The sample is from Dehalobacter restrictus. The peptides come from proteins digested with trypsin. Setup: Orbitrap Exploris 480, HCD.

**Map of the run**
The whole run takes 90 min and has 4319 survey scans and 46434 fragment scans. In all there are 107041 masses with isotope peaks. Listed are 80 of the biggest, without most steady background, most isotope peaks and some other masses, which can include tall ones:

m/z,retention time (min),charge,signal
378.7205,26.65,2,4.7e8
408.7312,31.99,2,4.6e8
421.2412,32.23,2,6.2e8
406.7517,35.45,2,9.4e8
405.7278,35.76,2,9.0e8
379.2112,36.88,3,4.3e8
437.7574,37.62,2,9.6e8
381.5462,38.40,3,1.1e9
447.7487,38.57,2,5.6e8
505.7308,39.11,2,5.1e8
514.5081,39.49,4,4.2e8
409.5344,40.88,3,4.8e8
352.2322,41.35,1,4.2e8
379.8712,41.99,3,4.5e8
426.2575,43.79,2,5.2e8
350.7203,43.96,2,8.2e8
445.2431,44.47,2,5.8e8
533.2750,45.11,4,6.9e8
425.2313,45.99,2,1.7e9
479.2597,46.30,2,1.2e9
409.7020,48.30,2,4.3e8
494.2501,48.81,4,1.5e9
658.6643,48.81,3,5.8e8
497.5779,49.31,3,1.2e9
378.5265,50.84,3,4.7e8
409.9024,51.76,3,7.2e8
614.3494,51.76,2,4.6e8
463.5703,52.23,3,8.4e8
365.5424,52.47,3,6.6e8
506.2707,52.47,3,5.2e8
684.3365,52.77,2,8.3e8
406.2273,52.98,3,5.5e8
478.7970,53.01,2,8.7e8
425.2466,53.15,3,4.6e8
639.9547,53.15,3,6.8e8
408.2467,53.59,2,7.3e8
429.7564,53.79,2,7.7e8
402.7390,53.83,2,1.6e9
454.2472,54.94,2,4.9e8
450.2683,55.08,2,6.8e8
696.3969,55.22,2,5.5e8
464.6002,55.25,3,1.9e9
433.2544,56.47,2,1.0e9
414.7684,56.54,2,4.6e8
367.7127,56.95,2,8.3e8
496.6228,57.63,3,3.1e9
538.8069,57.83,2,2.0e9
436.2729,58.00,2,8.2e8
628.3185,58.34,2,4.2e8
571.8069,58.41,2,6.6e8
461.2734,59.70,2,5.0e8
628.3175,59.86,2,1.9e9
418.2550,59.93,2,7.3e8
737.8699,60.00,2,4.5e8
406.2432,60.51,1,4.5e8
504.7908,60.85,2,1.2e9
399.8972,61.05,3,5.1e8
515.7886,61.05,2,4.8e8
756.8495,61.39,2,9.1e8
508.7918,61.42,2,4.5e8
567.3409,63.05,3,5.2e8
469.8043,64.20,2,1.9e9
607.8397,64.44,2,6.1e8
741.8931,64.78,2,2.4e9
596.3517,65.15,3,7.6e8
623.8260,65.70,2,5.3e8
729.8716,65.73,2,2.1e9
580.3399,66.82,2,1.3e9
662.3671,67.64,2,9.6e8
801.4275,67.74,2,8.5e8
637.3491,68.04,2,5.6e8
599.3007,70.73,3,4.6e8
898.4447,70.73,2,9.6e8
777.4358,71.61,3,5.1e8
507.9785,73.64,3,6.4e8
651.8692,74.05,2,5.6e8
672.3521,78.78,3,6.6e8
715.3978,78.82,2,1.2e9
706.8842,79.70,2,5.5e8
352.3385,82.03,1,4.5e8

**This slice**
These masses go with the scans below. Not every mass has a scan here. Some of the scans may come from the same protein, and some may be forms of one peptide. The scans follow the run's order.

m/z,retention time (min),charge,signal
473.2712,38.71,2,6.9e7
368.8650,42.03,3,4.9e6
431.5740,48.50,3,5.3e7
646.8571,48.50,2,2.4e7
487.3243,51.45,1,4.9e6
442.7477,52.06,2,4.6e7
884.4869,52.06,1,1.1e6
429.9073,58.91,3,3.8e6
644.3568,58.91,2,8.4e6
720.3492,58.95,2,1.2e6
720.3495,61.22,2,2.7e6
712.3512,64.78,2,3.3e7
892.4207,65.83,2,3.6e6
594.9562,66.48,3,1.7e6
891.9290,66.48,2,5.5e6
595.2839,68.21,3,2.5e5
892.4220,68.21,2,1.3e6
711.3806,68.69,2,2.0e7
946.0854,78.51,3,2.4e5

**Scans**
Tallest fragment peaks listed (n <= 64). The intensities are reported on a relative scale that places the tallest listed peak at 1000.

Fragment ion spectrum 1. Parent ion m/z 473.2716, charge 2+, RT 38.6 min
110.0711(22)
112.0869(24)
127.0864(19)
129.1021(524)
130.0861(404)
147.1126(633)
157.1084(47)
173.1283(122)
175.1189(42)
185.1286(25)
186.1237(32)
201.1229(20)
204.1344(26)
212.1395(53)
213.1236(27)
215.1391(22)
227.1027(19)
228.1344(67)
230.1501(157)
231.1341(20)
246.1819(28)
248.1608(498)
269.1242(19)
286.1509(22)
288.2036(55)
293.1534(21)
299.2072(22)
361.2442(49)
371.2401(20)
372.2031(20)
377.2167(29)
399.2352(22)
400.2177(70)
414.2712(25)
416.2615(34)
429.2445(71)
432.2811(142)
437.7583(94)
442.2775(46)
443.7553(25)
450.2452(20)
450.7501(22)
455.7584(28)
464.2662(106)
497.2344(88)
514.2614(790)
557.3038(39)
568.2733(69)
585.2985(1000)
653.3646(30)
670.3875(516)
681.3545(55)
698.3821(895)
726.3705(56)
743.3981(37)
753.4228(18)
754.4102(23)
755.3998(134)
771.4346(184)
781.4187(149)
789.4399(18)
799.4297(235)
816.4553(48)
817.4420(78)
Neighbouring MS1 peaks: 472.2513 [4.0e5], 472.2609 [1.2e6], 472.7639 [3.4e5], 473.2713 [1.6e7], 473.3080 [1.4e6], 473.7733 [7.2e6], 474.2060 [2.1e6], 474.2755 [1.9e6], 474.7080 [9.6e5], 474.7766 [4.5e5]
Peak identities: 147.1126: y1, 248.1608: y2, 361.2442: y3, 432.2811: y4, 789.4399: y7, 286.1509: b2, 399.2352: b3, 514.2614: b4, 585.2985: b5, 293.1534: b5++, 698.3821: b6, 799.4297: b7, 400.2177: b7++, 129.1021: y1-H2O, 130.0861: y1-NH3, 230.1501: y2-H2O, 231.1341: y2-NH3, 414.2712: y4-H2O, 269.1242: b2-NH3, 497.2344: b4-NH3, 568.2733: b5-NH3, 681.3545: b6-NH3, 781.4187: b7-H2O, 371.2401: a3, 557.3038: a5, 670.3875: a6, 771.4346: a7, 464.2662: prec-H2O++, 185.1286: int. AL, 215.1391: int. LT, 112.0869: R-NH3 immonium
Peptide matches:
1. REIDALTK: confident, 99%
From: Aspartate--tRNA(Asp/Asn) ligase (aspS, A0A857DHC8)

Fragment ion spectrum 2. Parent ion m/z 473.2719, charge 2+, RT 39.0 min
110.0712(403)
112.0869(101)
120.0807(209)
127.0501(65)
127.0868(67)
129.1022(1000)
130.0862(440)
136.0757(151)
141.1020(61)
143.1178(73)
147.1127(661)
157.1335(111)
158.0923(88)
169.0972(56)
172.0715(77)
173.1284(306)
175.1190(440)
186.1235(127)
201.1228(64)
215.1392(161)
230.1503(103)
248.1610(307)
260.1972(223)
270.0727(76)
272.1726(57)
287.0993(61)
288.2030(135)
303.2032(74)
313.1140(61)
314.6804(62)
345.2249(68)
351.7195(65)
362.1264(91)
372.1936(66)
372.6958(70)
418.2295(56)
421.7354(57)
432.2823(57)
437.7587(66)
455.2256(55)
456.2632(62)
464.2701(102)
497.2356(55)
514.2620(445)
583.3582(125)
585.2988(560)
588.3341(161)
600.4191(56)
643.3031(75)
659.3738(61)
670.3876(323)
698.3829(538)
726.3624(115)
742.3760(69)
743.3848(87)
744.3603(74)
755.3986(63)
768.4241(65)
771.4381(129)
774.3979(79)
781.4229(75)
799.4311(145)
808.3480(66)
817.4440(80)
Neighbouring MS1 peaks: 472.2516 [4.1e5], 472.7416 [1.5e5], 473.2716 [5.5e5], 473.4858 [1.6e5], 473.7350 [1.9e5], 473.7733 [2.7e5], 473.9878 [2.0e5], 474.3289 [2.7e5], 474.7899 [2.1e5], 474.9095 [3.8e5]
The same precursor as scan 1 and at about the same time. The peaks in common include that scan's b4, b5, b6, b7, y1, y2 and y4.
Peak identities: 147.1127: y1, 248.1610: y2, 432.2823: y4, 514.2620: b4, 585.2988: b5, 698.3829: b6, 799.4311: b7, 129.1022: y1-H2O, 130.0862: y1-NH3, 230.1503: y2-H2O, 497.2356: b4-NH3, 781.4229: b7-H2O, 670.3876: a6, 771.4381: a7, 464.2701: prec-H2O++, 112.0869: R-NH3 immonium
Peptide matches:
1. REIDALTK: confident, 98%
From: Aspartate--tRNA(Asp/Asn) ligase (aspS, A0A857DHC8)

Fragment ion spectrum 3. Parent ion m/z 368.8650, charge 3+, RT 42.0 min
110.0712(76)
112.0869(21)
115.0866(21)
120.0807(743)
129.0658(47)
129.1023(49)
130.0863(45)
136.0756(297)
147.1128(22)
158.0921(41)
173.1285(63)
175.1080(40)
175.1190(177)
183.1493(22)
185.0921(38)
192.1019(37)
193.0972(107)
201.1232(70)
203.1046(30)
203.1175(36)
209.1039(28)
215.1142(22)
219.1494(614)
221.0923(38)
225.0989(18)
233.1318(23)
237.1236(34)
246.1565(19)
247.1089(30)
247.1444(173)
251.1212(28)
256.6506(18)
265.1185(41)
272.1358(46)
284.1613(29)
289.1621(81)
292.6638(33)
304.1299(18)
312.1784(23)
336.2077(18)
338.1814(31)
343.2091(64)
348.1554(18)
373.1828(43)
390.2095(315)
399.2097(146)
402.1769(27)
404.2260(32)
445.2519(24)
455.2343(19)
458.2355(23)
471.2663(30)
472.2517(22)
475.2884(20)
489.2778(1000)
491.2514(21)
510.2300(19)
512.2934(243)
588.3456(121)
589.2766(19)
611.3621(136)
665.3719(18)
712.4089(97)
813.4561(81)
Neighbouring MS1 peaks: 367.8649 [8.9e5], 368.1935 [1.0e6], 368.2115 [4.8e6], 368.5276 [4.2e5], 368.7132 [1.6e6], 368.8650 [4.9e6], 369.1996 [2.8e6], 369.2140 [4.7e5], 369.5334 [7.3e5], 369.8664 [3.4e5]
Peak identities: 175.1190: y1, 312.1784: y2, 399.2097: y3, 512.2934: y4, 256.6506: y4++, 611.3621: y5, 712.4089: y6, 813.4561: y7, 129.0658: b2, 158.0921: y1-NH3, 338.1814: int. ISH, 110.0712: H immonium, 112.0869: R-NH3 immonium, 136.0756: Y immonium
Peptide matches:
1. AGYTTVISHR: confident, 99%

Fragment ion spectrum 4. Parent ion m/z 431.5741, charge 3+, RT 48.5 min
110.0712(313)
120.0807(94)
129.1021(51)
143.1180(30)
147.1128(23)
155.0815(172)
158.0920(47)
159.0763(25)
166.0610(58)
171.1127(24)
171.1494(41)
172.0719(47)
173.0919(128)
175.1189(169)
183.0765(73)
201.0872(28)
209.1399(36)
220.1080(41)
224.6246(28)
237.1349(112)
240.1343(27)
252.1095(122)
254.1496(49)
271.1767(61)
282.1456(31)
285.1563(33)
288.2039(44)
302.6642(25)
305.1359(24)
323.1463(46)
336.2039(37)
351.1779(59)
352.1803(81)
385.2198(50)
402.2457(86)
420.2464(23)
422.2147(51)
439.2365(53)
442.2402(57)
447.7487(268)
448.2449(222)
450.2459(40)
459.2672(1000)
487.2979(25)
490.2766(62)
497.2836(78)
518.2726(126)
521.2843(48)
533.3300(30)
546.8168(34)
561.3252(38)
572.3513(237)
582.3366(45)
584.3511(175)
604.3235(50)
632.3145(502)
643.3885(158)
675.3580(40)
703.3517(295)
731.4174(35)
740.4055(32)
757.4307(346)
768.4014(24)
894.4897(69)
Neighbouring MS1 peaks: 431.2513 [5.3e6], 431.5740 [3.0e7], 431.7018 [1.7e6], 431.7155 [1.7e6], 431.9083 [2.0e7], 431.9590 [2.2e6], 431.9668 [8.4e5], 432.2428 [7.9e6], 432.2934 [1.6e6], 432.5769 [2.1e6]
Peak identities: 175.1189: y1, 288.2039: y2, 402.2457: y3, 459.2672: y4, 572.3513: y5, 643.3885: y6, 757.4307: y7, 894.4897: y8, 447.7487: y8++, 497.2836: y9++, 546.8168: y10++, 582.3366: y11++, 201.0872: b2, 158.0920: y1-NH3, 271.1767: y2-NH3, 385.2198: y3-NH3, 442.2402: y4-NH3, 740.4055: y7-NH3, 439.2365: y8-NH3++, 183.0765: b2-H2O, 282.1456: b3-H2O, 518.2726: b5-H2O, 632.3145: b6-H2O, 703.3517: b7-H2O, 352.1803: b7-H2O++, 173.0919: a2, 143.1180: int. AV-CO, 171.1127: int. AV, 172.0719: int. GN, 209.1399: int. VH-CO, 237.1349: int. VH, 252.1095: int. HN, 285.1563: int. LGN, 323.1463: int. HNA, 336.2039: int. VVH, 351.1779: int. VHN, 422.2147: int. VHNA, 450.2459: int. VVHN, 110.0712: H immonium
Peptide matches:
1. EAVVHNALGNLR: confident, 99%
From: Aspartate--tRNA(Asp/Asn) ligase (aspS, A0A857DHC8)
Probable second peptide in the scan: RPGHIFPLQAR [z=3] - 448.2449: b4, 487.2979: y4, 561.3252: b5, 584.3511: y5, 731.4174: y6

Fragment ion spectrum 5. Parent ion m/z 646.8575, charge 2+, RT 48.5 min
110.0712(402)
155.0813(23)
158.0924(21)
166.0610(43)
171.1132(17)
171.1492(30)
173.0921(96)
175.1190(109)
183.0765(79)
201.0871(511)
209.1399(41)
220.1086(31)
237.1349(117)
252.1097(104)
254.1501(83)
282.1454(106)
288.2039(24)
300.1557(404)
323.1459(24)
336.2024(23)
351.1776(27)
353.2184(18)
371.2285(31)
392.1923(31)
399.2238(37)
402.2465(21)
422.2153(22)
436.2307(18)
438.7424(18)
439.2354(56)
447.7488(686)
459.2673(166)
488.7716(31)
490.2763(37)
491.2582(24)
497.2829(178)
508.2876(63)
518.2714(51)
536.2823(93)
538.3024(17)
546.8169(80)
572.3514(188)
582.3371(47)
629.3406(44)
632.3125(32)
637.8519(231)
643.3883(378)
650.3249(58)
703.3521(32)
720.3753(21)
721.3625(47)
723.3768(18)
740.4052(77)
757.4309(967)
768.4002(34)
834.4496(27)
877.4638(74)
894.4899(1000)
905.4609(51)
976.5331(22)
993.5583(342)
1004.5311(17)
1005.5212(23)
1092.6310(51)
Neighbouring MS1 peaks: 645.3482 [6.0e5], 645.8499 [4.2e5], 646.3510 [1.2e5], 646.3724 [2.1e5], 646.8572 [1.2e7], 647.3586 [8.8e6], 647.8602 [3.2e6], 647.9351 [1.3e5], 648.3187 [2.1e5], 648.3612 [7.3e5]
Same neutral mass as scan 4, in a different charge state and at about the same time. Recurring here: scan 4's y5, y6, y7, y8, y8++, y9++, y10++ and y11++.
Peak identities: 175.1190: y1, 288.2039: y2, 402.2465: y3, 459.2673: y4, 572.3514: y5, 643.3883: y6, 757.4309: y7, 894.4899: y8, 447.7488: y8++, 993.5583: y9, 497.2829: y9++, 1092.6310: y10, 546.8169: y10++, 582.3371: y11++, 201.0871: b2, 300.1557: b3, 399.2238: b4, 536.2823: b5, 650.3249: b6, 721.3625: b7, 834.4496: b8, 158.0924: y1-NH3, 740.4052: y7-NH3, 877.4638: y8-NH3, 439.2354: y8-NH3++, 976.5331: y9-NH3, 488.7716: y9-NH3++, 538.3024: y10-NH3++, 183.0765: b2-H2O, 282.1454: b3-H2O, 518.2714: b5-H2O, 632.3125: b6-H2O, 703.3521: b7-H2O, 173.0921: a2, 371.2285: a4, 508.2876: a5, 637.8519: prec-H2O++, 171.1132: int. AV, 209.1399: int. VH-CO, 237.1349: int. VH, 252.1097: int. HN, 323.1459: int. HNA, 336.2024: int. VVH, 351.1776: int. VHN, 422.2153: int. VHNA, 436.2307: int. HNAL, 110.0712: H immonium
Peptide matches:
1. EAVVHNALGNLR: confident, 99%
From: Aspartate--tRNA(Asp/Asn) ligase (aspS, A0A857DHC8)

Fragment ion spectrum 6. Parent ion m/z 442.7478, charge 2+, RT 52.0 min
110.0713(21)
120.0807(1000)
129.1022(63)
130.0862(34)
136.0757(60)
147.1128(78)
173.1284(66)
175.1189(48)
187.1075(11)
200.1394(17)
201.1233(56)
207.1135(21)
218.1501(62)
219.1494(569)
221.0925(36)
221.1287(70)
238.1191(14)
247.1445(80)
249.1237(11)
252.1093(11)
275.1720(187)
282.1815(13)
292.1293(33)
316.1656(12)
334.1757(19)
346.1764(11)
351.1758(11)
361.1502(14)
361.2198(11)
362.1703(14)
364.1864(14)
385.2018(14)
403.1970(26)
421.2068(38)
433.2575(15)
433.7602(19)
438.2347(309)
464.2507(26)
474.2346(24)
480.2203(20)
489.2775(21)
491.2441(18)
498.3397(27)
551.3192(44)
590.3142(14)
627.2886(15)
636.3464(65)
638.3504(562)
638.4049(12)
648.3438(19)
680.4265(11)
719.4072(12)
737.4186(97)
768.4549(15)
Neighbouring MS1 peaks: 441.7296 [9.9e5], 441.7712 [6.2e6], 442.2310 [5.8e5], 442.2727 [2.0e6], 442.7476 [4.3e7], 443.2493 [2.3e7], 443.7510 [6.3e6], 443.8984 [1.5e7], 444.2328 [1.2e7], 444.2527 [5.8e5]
Peak identities: 147.1128: y1, 218.1501: y2, 275.1720: y3, 438.2347: y4, 551.3192: y5, 638.3504: y6, 737.4186: y7, 247.1445: b2, 334.1757: b3, 129.1022: y1-H2O, 130.0862: y1-NH3, 200.1394: y2-H2O, 201.1233: y2-NH3, 421.2068: y4-NH3, 719.4072: y7-H2O, 316.1656: b3-H2O, 219.1494: a2, 187.1075: int. VS, 221.0925: int. YG, 292.1293: int. YGA, 346.1764: int. SIY-H2O, 364.1864: int. SIY, 120.0807: F immonium, 136.0757: Y immonium
Peptide matches:
1. FVSIYGAK: confident, 99%
From: Aspartate--tRNA(Asp/Asn) ligase (aspS, A0A857DHC8)

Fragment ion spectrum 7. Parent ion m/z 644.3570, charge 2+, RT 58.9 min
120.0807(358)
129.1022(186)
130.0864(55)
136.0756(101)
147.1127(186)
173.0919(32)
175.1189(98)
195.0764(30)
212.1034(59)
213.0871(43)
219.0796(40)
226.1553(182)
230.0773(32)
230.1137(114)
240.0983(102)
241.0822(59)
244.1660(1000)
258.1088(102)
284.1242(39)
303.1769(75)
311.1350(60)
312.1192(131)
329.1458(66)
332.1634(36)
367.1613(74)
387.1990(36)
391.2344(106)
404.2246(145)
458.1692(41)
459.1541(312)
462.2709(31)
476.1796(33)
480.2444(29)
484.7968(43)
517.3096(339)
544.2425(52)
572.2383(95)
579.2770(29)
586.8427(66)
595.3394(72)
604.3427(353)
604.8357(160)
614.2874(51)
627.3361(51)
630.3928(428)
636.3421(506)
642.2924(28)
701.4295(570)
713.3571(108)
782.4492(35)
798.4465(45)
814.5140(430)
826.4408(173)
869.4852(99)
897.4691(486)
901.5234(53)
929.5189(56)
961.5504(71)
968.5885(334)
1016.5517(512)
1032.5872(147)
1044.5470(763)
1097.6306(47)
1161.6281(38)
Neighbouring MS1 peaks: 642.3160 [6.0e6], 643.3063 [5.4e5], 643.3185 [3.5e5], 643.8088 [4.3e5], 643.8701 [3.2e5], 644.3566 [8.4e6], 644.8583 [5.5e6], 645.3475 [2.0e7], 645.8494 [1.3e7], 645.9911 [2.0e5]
Peak identities: 147.1127: y1, 244.1660: y2, 391.2344: y3, 462.2709: y4, 586.8427: y10++, 230.0773: b2, 614.2874: b5, 713.3571: b6, 826.4408: b7, 1044.5470: b9, 129.1022: y1-H2O, 130.0864: y1-NH3, 226.1553: y2-H2O, 798.4465: a7, 1016.5517: a9, 120.0807: F immonium
Peptide matches:
1. DNIRDVIAFPK: confident, 99%
From: Aspartate--tRNA(Asp/Asn) ligase (aspS, A0A857DHC8)
Probable second peptide in the scan: QEAM[Oxidation]LAILTGAR [z=2] - 175.1189: y1, 258.1088: b2, 303.1769: y3, 329.1458: b3, 404.2246: y4, 476.1796: b4, 517.3096: y5, 630.3928: y6, 701.4295: y7, 814.5140: y8, 961.5504: y9, 1032.5872: y10, 1161.6281: y11

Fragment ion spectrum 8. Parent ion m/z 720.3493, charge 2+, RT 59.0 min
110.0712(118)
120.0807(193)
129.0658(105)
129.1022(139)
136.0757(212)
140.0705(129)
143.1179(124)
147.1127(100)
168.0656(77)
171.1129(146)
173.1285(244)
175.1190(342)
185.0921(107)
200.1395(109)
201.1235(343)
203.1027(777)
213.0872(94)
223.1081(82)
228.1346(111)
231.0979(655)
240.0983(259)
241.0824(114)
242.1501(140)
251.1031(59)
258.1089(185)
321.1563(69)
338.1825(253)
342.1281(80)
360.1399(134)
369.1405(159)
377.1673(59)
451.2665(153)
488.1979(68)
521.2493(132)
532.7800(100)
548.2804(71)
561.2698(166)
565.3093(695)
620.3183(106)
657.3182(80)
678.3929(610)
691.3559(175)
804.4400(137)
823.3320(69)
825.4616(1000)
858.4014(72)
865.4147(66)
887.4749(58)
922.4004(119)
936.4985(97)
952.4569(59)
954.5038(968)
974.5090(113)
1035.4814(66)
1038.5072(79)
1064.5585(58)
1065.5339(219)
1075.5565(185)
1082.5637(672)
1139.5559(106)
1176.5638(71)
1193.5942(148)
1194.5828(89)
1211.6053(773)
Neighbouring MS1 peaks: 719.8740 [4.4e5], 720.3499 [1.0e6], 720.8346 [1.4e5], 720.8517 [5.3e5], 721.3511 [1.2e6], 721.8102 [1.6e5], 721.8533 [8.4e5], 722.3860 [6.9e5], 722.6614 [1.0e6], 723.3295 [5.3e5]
Peak identities: 147.1127: y1, 561.2698: y5, 823.3320: y7, 922.4004: y8, 1035.4814: y9, 171.1129: b2, 242.1501: b3, 129.1022: y1-H2O, 858.4014: y8-CH4SO, 143.1179: a2, 136.0757: Y immonium
Peptide matches:
1. GLAYIVM[Oxidation]DPEGMK: fairly confident, 90%
From: Aspartate--tRNA(Asp/Asn) ligase (aspS, A0A857DHC8)

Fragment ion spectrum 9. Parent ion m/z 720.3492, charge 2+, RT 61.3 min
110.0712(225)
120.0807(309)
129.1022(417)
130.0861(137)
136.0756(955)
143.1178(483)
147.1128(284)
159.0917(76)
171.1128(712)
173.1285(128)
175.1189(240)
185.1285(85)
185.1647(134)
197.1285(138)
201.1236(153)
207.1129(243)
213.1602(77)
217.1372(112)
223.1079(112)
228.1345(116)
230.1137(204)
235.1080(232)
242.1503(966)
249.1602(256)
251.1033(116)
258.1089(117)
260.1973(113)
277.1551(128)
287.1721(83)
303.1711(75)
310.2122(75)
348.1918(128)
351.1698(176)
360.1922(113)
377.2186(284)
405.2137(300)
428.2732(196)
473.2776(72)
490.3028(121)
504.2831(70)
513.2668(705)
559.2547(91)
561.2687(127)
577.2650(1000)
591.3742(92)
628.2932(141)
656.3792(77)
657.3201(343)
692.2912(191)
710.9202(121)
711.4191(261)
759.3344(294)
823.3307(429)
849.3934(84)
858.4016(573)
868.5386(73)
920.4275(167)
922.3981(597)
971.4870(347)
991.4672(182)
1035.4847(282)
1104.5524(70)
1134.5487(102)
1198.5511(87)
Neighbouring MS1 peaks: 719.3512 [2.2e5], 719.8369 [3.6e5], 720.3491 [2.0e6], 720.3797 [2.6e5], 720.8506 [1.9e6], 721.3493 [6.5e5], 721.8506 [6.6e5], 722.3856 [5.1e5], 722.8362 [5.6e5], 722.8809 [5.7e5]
The same precursor as scan 8, but 2 min later. A modification may sit on another residue here, which would move the fragments between the two sites. The peaks in common include that scan's b2, b3, y1, y7, y8 and y9.
Peak identities: 147.1128: y1, 351.1698: y3, 577.2650: y5, 692.2912: y6, 823.3307: y7, 922.3981: y8, 1035.4847: y9, 1198.5511: y10, 171.1128: b2, 242.1503: b3, 405.2137: b4, 129.1022: y1-H2O, 130.0861: y1-NH3, 287.1721: y3-CH4SO, 513.2668: y5-CH4SO, 559.2547: y5-H2O, 628.2932: y6-CH4SO, 759.3344: y7-CH4SO, 858.4016: y8-CH4SO, 971.4870: y9-CH4SO, 1134.5487: y10-CH4SO, 143.1178: a2, 377.2186: a4, 185.1285: int. LA, 185.1647: int. IV-CO, 207.1129: int. AY-CO, 213.1602: int. IV, 235.1080: int. AY, 249.1602: int. YI-CO, 277.1551: int. YI, 348.1918: int. LAY, 136.0756: Y immonium
Peptide matches:
1. GLAYIVMDPEGM[Oxidation]K: confident, 99%
From: Aspartate--tRNA(Asp/Asn) ligase (aspS, A0A857DHC8)

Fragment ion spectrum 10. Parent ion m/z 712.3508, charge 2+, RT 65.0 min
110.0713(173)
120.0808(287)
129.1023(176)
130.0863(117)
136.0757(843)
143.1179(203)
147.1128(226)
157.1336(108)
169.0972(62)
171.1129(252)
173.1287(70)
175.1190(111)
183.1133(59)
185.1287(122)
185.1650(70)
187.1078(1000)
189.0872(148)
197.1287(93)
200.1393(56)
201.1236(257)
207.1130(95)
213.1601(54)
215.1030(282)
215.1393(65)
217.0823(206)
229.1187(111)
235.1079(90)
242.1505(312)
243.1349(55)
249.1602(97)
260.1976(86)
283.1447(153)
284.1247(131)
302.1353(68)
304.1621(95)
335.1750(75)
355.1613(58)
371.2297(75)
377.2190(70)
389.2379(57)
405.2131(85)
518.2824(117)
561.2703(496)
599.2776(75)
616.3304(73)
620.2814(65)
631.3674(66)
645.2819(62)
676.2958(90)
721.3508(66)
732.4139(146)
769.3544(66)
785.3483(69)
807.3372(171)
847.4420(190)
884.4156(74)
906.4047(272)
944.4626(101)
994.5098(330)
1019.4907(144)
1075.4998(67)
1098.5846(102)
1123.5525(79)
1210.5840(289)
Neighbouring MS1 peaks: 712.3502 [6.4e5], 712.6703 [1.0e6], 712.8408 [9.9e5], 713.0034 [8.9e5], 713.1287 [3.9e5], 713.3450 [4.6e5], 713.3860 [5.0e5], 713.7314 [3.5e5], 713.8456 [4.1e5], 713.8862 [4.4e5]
Compared with scan 9, this peptide measures about 16.00 Da lighter. The peaks in common include that scan's b2, b3, b4 and y1. Moved by the same mass: that scan's y3 to 335.1750, y5 to 561.2703, y6 to 676.2958, y7 to 807.3372, y8 to 906.4047.
Peak identities: 147.1128: y1, 335.1750: y3, 561.2703: y5, 676.2958: y6, 807.3372: y7, 906.4047: y8, 1019.4907: y9, 171.1129: b2, 242.1505: b3, 405.2131: b4, 129.1023: y1-H2O, 130.0863: y1-NH3, 143.1179: a2, 377.2190: a4, 284.1247: int. PEG, 136.0757: Y immonium
Peptide matches:
1. GLAYIVMDPEGMK: confident, 99%
From: Aspartate--tRNA(Asp/Asn) ligase (aspS, A0A857DHC8)
Probable second peptide in the scan: DVSEFDTLEELK [z=2] - 215.1030: b2, 260.1976: y2, 302.1353: b3, 389.2379: y3, 518.2824: y4, 631.3674: y5, 732.4139: y6, 847.4420: y7, 994.5098: y8, 1123.5525: y9, 1210.5840: y10

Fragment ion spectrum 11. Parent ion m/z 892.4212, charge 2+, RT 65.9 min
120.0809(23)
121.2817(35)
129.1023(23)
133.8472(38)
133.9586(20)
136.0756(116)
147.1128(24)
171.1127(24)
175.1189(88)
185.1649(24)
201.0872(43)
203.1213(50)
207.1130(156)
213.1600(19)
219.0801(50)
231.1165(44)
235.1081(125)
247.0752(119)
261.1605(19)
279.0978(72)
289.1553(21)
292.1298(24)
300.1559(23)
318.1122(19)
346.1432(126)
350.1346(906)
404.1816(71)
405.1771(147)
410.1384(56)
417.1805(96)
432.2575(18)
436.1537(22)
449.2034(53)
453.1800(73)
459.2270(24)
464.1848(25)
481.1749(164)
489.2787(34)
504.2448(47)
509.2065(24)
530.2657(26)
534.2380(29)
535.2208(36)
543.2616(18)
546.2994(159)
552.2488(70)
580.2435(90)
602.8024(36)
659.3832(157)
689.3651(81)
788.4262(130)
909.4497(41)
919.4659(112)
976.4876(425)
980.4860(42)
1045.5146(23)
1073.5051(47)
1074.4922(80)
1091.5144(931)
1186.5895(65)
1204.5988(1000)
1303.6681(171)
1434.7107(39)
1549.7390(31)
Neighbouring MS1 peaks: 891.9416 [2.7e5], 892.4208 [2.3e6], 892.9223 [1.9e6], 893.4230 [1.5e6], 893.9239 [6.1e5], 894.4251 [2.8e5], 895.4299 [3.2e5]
Peak identities: 175.1189: y1, 432.2575: y4, 489.2787: y5, 546.2994: y6, 659.3832: y7, 788.4262: y8, 919.4659: y9, 976.4876: y10, 1091.5144: y11, 1204.5988: y12, 602.8024: y12++, 1303.6681: y13, 1434.7107: y14, 1549.7390: y15, 235.1081: b2, 350.1346: b3, 481.1749: b4, 580.2435: b5, 1073.5051: y11-H2O, 1074.4922: y11-NH3, 1186.5895: y12-H2O, 207.1130: a2, 453.1800: a4, 552.2488: a5, 171.1127: int. LG, 185.1649: int. VL-CO, 203.1213: int. MV-CO, 213.1600: int. VL, 219.0801: int. DM-CO, 231.1165: int. MV, 247.0752: int. DM, 279.0978: int. YD, 300.1559: int. ELG, 318.1122: int. GME, 346.1432: int. DMV, 410.1384: int. YDM, 417.1805: int. LN[Deamidated]GM, 459.2270: int. DMVL, 509.2065: int. YDMV, 136.0756: Y immonium
Peptide matches:
1. AYDMVLN[Deamidated]GMELGGGSIR: confident, 99%
From: Aspartate--tRNA(Asp/Asn) ligase (aspS, A0A857DHC8)

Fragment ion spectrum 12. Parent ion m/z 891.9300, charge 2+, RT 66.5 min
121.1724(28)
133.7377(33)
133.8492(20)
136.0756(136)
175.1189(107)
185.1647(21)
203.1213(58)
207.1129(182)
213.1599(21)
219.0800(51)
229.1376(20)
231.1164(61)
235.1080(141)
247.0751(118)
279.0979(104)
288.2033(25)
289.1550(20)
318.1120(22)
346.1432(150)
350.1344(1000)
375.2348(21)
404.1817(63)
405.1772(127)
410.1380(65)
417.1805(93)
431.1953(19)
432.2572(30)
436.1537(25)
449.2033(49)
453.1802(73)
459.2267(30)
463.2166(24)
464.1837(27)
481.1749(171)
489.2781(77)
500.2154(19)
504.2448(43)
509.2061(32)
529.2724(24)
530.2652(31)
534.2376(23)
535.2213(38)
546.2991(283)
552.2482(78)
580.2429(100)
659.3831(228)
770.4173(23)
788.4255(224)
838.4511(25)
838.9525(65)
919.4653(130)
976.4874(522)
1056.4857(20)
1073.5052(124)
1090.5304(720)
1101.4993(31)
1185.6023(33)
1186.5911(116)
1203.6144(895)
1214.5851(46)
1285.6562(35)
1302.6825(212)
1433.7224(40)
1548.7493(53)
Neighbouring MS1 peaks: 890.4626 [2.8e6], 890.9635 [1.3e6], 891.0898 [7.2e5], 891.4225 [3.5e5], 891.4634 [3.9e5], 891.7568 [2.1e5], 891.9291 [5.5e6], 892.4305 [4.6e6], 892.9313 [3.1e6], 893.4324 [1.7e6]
Relative to scan 11, the neutral mass is about 0.98 Da lighter. The peaks in common include that scan's y1, y4, y5, y6, y7, y8, y9 and y10. Shifted by that mass: scan 11's y11 to 1090.5304, y12 to 1203.6144, y13 to 1302.6825, y14 to 1433.7224, y15 to 1548.7493.
Peak identities: 175.1189: y1, 288.2033: y2, 375.2348: y3, 432.2572: y4, 489.2781: y5, 546.2991: y6, 659.3831: y7, 788.4255: y8, 919.4653: y9, 976.4874: y10, 1090.5304: y11, 1203.6144: y12, 1302.6825: y13, 1433.7224: y14, 1548.7493: y15, 235.1080: b2, 350.1344: b3, 481.1749: b4, 580.2429: b5, 529.2724: y6-NH3, 770.4173: y8-H2O, 1073.5052: y11-NH3, 1185.6023: y12-H2O, 1186.5911: y12-NH3, 1285.6562: y13-NH3, 207.1129: a2, 453.1802: a4, 552.2482: a5, 185.1647: int. VL-CO, 203.1213: int. MV-CO, 213.1599: int. VL, 219.0800: int. DM-CO, 231.1164: int. MV, 247.0751: int. DM, 279.0979: int. YD, 318.1120: int. GME, 346.1432: int. DMV, 410.1380: int. YDM, 431.1953: int. GMEL, 459.2267: int. DMVL, 509.2061: int. YDMV, 136.0756: Y immonium
Peptide matches:
1. AYDMVLNGMELGGGSIR: confident, 99%
From: Aspartate--tRNA(Asp/Asn) ligase (aspS, A0A857DHC8)

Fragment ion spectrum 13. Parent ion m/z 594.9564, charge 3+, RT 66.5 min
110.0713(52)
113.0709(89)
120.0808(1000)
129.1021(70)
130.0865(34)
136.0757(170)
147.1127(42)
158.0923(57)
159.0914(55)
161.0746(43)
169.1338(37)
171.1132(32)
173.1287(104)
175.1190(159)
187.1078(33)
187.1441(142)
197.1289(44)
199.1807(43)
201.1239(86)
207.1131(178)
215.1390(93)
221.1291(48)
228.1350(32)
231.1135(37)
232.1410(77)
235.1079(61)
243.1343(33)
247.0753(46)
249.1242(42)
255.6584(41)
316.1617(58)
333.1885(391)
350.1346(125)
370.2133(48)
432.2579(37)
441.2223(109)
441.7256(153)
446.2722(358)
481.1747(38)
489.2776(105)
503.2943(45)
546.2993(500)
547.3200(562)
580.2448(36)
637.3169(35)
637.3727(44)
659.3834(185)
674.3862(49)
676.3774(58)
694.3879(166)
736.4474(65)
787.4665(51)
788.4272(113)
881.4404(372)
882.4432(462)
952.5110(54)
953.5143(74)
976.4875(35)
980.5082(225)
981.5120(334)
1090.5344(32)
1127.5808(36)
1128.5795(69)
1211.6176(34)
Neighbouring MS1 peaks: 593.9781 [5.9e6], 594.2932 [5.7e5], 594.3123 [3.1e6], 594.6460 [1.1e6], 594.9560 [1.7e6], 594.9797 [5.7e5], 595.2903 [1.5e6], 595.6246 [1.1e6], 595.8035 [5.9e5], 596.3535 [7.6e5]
The same neutral mass as scan 12, in a different charge state and at about the same time. The peaks in common include scan 12's y1, y4, y5, y6, y7, y8, y10 and y11.
Peak identities: 175.1190: y1, 432.2579: y4, 489.2776: y5, 546.2993: y6, 659.3834: y7, 788.4272: y8, 976.4875: y10, 1090.5344: y11, 235.1079: b2, 350.1346: b3, 481.1747: b4, 580.2448: b5, 158.0923: y1-NH3, 207.1131: a2, 228.1350: int. LGG, 136.0757: Y immonium
Peptide matches:
1. AYDMVLNGMELGGGSIR: confident, 99%
From: Aspartate--tRNA(Asp/Asn) ligase (aspS, A0A857DHC8)

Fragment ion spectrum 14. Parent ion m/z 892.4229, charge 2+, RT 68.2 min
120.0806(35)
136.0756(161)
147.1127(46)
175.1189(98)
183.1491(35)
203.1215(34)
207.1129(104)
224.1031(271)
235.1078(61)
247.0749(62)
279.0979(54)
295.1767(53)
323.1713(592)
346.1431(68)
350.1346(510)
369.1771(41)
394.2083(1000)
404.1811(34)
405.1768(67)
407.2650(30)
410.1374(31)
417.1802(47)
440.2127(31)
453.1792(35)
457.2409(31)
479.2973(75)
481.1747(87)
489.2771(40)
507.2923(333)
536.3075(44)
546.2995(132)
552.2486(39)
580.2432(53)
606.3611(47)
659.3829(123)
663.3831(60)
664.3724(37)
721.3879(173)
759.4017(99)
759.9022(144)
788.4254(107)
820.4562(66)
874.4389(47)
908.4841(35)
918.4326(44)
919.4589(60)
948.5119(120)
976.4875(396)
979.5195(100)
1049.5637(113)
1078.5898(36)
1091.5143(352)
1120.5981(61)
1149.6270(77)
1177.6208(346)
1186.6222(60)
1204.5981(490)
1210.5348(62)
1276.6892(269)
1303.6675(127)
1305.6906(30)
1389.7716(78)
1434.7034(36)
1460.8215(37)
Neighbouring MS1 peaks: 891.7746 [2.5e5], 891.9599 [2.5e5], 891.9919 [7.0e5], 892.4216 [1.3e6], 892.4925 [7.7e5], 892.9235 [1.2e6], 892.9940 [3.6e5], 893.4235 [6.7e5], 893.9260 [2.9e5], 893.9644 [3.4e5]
The same precursor as scan 11, but 2 min later. Recurring here: scan 11's y7, y8, y9, y10, y11, y12, y13 and y14.
Peak identities: 175.1189: y1, 489.2771: y5, 546.2995: y6, 659.3829: y7, 788.4254: y8, 919.4589: y9, 976.4875: y10, 1091.5143: y11, 1204.5981: y12, 1303.6675: y13, 1434.7034: y14, 235.1078: b2, 350.1346: b3, 481.1747: b4, 580.2432: b5, 207.1129: a2, 453.1792: a4, 552.2486: a5, 346.1431: int. DMV, 410.1374: int. YDM, 417.1802: int. LN[Deamidated]GM, 136.0756: Y immonium
Peptide matches:
1. AYDMVLN[Deamidated]GMELGGGSIR: confident, 99%
From: Aspartate--tRNA(Asp/Asn) ligase (aspS, A0A857DHC8)

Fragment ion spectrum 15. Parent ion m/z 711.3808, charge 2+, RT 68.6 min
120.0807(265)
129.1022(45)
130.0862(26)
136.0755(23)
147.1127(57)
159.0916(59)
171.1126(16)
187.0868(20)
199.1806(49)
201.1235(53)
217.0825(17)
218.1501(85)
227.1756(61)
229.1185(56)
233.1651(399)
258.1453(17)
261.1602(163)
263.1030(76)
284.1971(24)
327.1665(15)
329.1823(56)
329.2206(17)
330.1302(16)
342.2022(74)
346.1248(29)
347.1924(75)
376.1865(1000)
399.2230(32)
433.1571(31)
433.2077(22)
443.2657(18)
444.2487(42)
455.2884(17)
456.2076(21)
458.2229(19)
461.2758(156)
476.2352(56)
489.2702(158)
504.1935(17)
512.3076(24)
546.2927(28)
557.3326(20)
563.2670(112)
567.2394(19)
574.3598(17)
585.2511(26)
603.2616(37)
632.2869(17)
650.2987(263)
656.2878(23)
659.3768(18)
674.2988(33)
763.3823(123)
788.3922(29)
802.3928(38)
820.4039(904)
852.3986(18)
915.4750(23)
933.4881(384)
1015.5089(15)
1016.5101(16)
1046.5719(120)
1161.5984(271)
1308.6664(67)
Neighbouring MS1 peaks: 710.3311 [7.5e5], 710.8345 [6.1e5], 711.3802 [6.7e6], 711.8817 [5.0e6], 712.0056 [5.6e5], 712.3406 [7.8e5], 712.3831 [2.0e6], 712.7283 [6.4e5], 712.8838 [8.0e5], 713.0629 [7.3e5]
Peak identities: 147.1127: y1, 218.1501: y2, 347.1924: y3, 476.2352: y4, 563.2670: y5, 650.2987: y6, 763.3823: y7, 820.4039: y8, 933.4881: y9, 1046.5719: y10, 1161.5984: y11, 1308.6664: y12, 261.1602: b2, 376.1865: b3, 489.2702: b4, 659.3768: b6, 129.1022: y1-H2O, 130.0862: y1-NH3, 201.1235: y2-NH3, 329.1823: y3-H2O, 458.2229: y4-H2O, 632.2869: y6-H2O, 802.3928: y8-H2O, 915.4750: y9-H2O, 233.1651: a2, 461.2758: a4, 171.1126: int. IG, 199.1806: int. LI-CO, 217.0825: int. SE, 227.1756: int. LI, 229.1185: int. DL, 258.1453: int. GLS, 263.1030: int. FD, 284.1971: int. LIG, 330.1302: int. EEA, 342.2022: int. DLI, 346.1248: int. SEE, 399.2230: int. DLIG, 433.1571: int. SSEE, 120.0807: F immonium
Peptide matches:
1. IFDLIGLSSEEAK: confident, 99%
From: Aspartate--tRNA(Asp/Asn) ligase (aspS, A0A857DHC8)

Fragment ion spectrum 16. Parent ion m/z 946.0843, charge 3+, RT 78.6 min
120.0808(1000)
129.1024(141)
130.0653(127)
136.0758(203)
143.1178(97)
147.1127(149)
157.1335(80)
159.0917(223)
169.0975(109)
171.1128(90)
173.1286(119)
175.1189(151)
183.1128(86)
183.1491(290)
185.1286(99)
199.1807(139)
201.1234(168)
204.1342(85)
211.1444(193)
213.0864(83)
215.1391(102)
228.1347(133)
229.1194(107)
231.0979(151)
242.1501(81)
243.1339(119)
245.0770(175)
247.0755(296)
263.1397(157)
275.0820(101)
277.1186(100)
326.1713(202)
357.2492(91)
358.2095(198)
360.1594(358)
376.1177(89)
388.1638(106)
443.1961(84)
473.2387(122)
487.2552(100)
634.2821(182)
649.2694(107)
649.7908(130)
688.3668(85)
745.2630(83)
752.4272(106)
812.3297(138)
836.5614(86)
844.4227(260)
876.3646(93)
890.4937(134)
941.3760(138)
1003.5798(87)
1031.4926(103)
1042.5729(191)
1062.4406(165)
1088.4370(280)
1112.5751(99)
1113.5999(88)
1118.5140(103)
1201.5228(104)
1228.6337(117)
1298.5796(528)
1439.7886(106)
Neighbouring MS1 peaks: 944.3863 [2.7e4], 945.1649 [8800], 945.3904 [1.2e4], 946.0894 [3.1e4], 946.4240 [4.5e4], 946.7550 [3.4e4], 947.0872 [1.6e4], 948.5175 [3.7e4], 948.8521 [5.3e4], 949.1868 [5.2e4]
Peak identities: 147.1127: y1, 649.2694: y5, 812.3297: y6, 941.3760: y7, 1088.4370: y8, 1201.5228: y9, 1298.5796: y10, 649.7908: y10++, 245.0770: b2, 376.1177: b3, 876.3646: b7, 1062.4406: b8, 129.1024: y1-H2O, 745.2630: b6-H2O, 360.1594: int. DMI, 388.1638: int. INC[Carbamidomethyl], 487.2552: int. EFPL, 120.0808: F immonium, 136.0758: Y immonium, 159.0917: W immonium
Peptide matches:
1. EDMINC[Carbamidomethyl]LWVTEFPLFEYDEEEK: confident, 99%
From: Aspartate--tRNA(Asp/Asn) ligase (aspS, A0A857DHC8)

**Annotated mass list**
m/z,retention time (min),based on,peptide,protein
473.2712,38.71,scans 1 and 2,REIDALTK,aspS
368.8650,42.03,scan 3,AGYTTVISHR,-
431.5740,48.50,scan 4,EAVVHNALGNLR,aspS
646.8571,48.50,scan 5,EAVVHNALGNLR,aspS
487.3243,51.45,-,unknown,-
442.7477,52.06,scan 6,FVSIYGAK,aspS
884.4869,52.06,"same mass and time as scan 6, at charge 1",FVSIYGAK,aspS
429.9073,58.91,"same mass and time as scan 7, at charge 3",DNIRDVIAFPK,aspS
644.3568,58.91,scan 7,DNIRDVIAFPK,aspS
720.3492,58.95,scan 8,GLAYIVM[Oxidation]DPEGMK,aspS
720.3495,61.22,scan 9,GLAYIVMDPEGM[Oxidation]K,aspS
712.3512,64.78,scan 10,GLAYIVMDPEGMK,aspS
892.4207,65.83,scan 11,AYDMVLN[Deamidated]GMELGGGSIR,aspS
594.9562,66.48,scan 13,AYDMVLNGMELGGGSIR,aspS
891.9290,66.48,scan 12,AYDMVLNGMELGGGSIR,aspS
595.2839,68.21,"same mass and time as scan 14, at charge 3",AYDMVLN[Deamidated]GMELGGGSIR,aspS
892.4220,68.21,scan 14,AYDMVLN[Deamidated]GMELGGGSIR,aspS
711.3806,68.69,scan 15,IFDLIGLSSEEAK,aspS
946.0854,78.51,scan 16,EDMINC[Carbamidomethyl]LWVTEFPLFEYDEEEK,aspS

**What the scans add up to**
- Scans 1, 2, 4, 5, 6, 7, 8, 9, 10, 11, 12, 13, 14, 15 and 16: 8 peptides of Aspartate--tRNA(Asp/Asn) ligase (aspS, A0A857DHC8). These scans cover residues 337-365, 399-410, 422-443, 474-490, 500-512 and 547-557 of its 593 residues.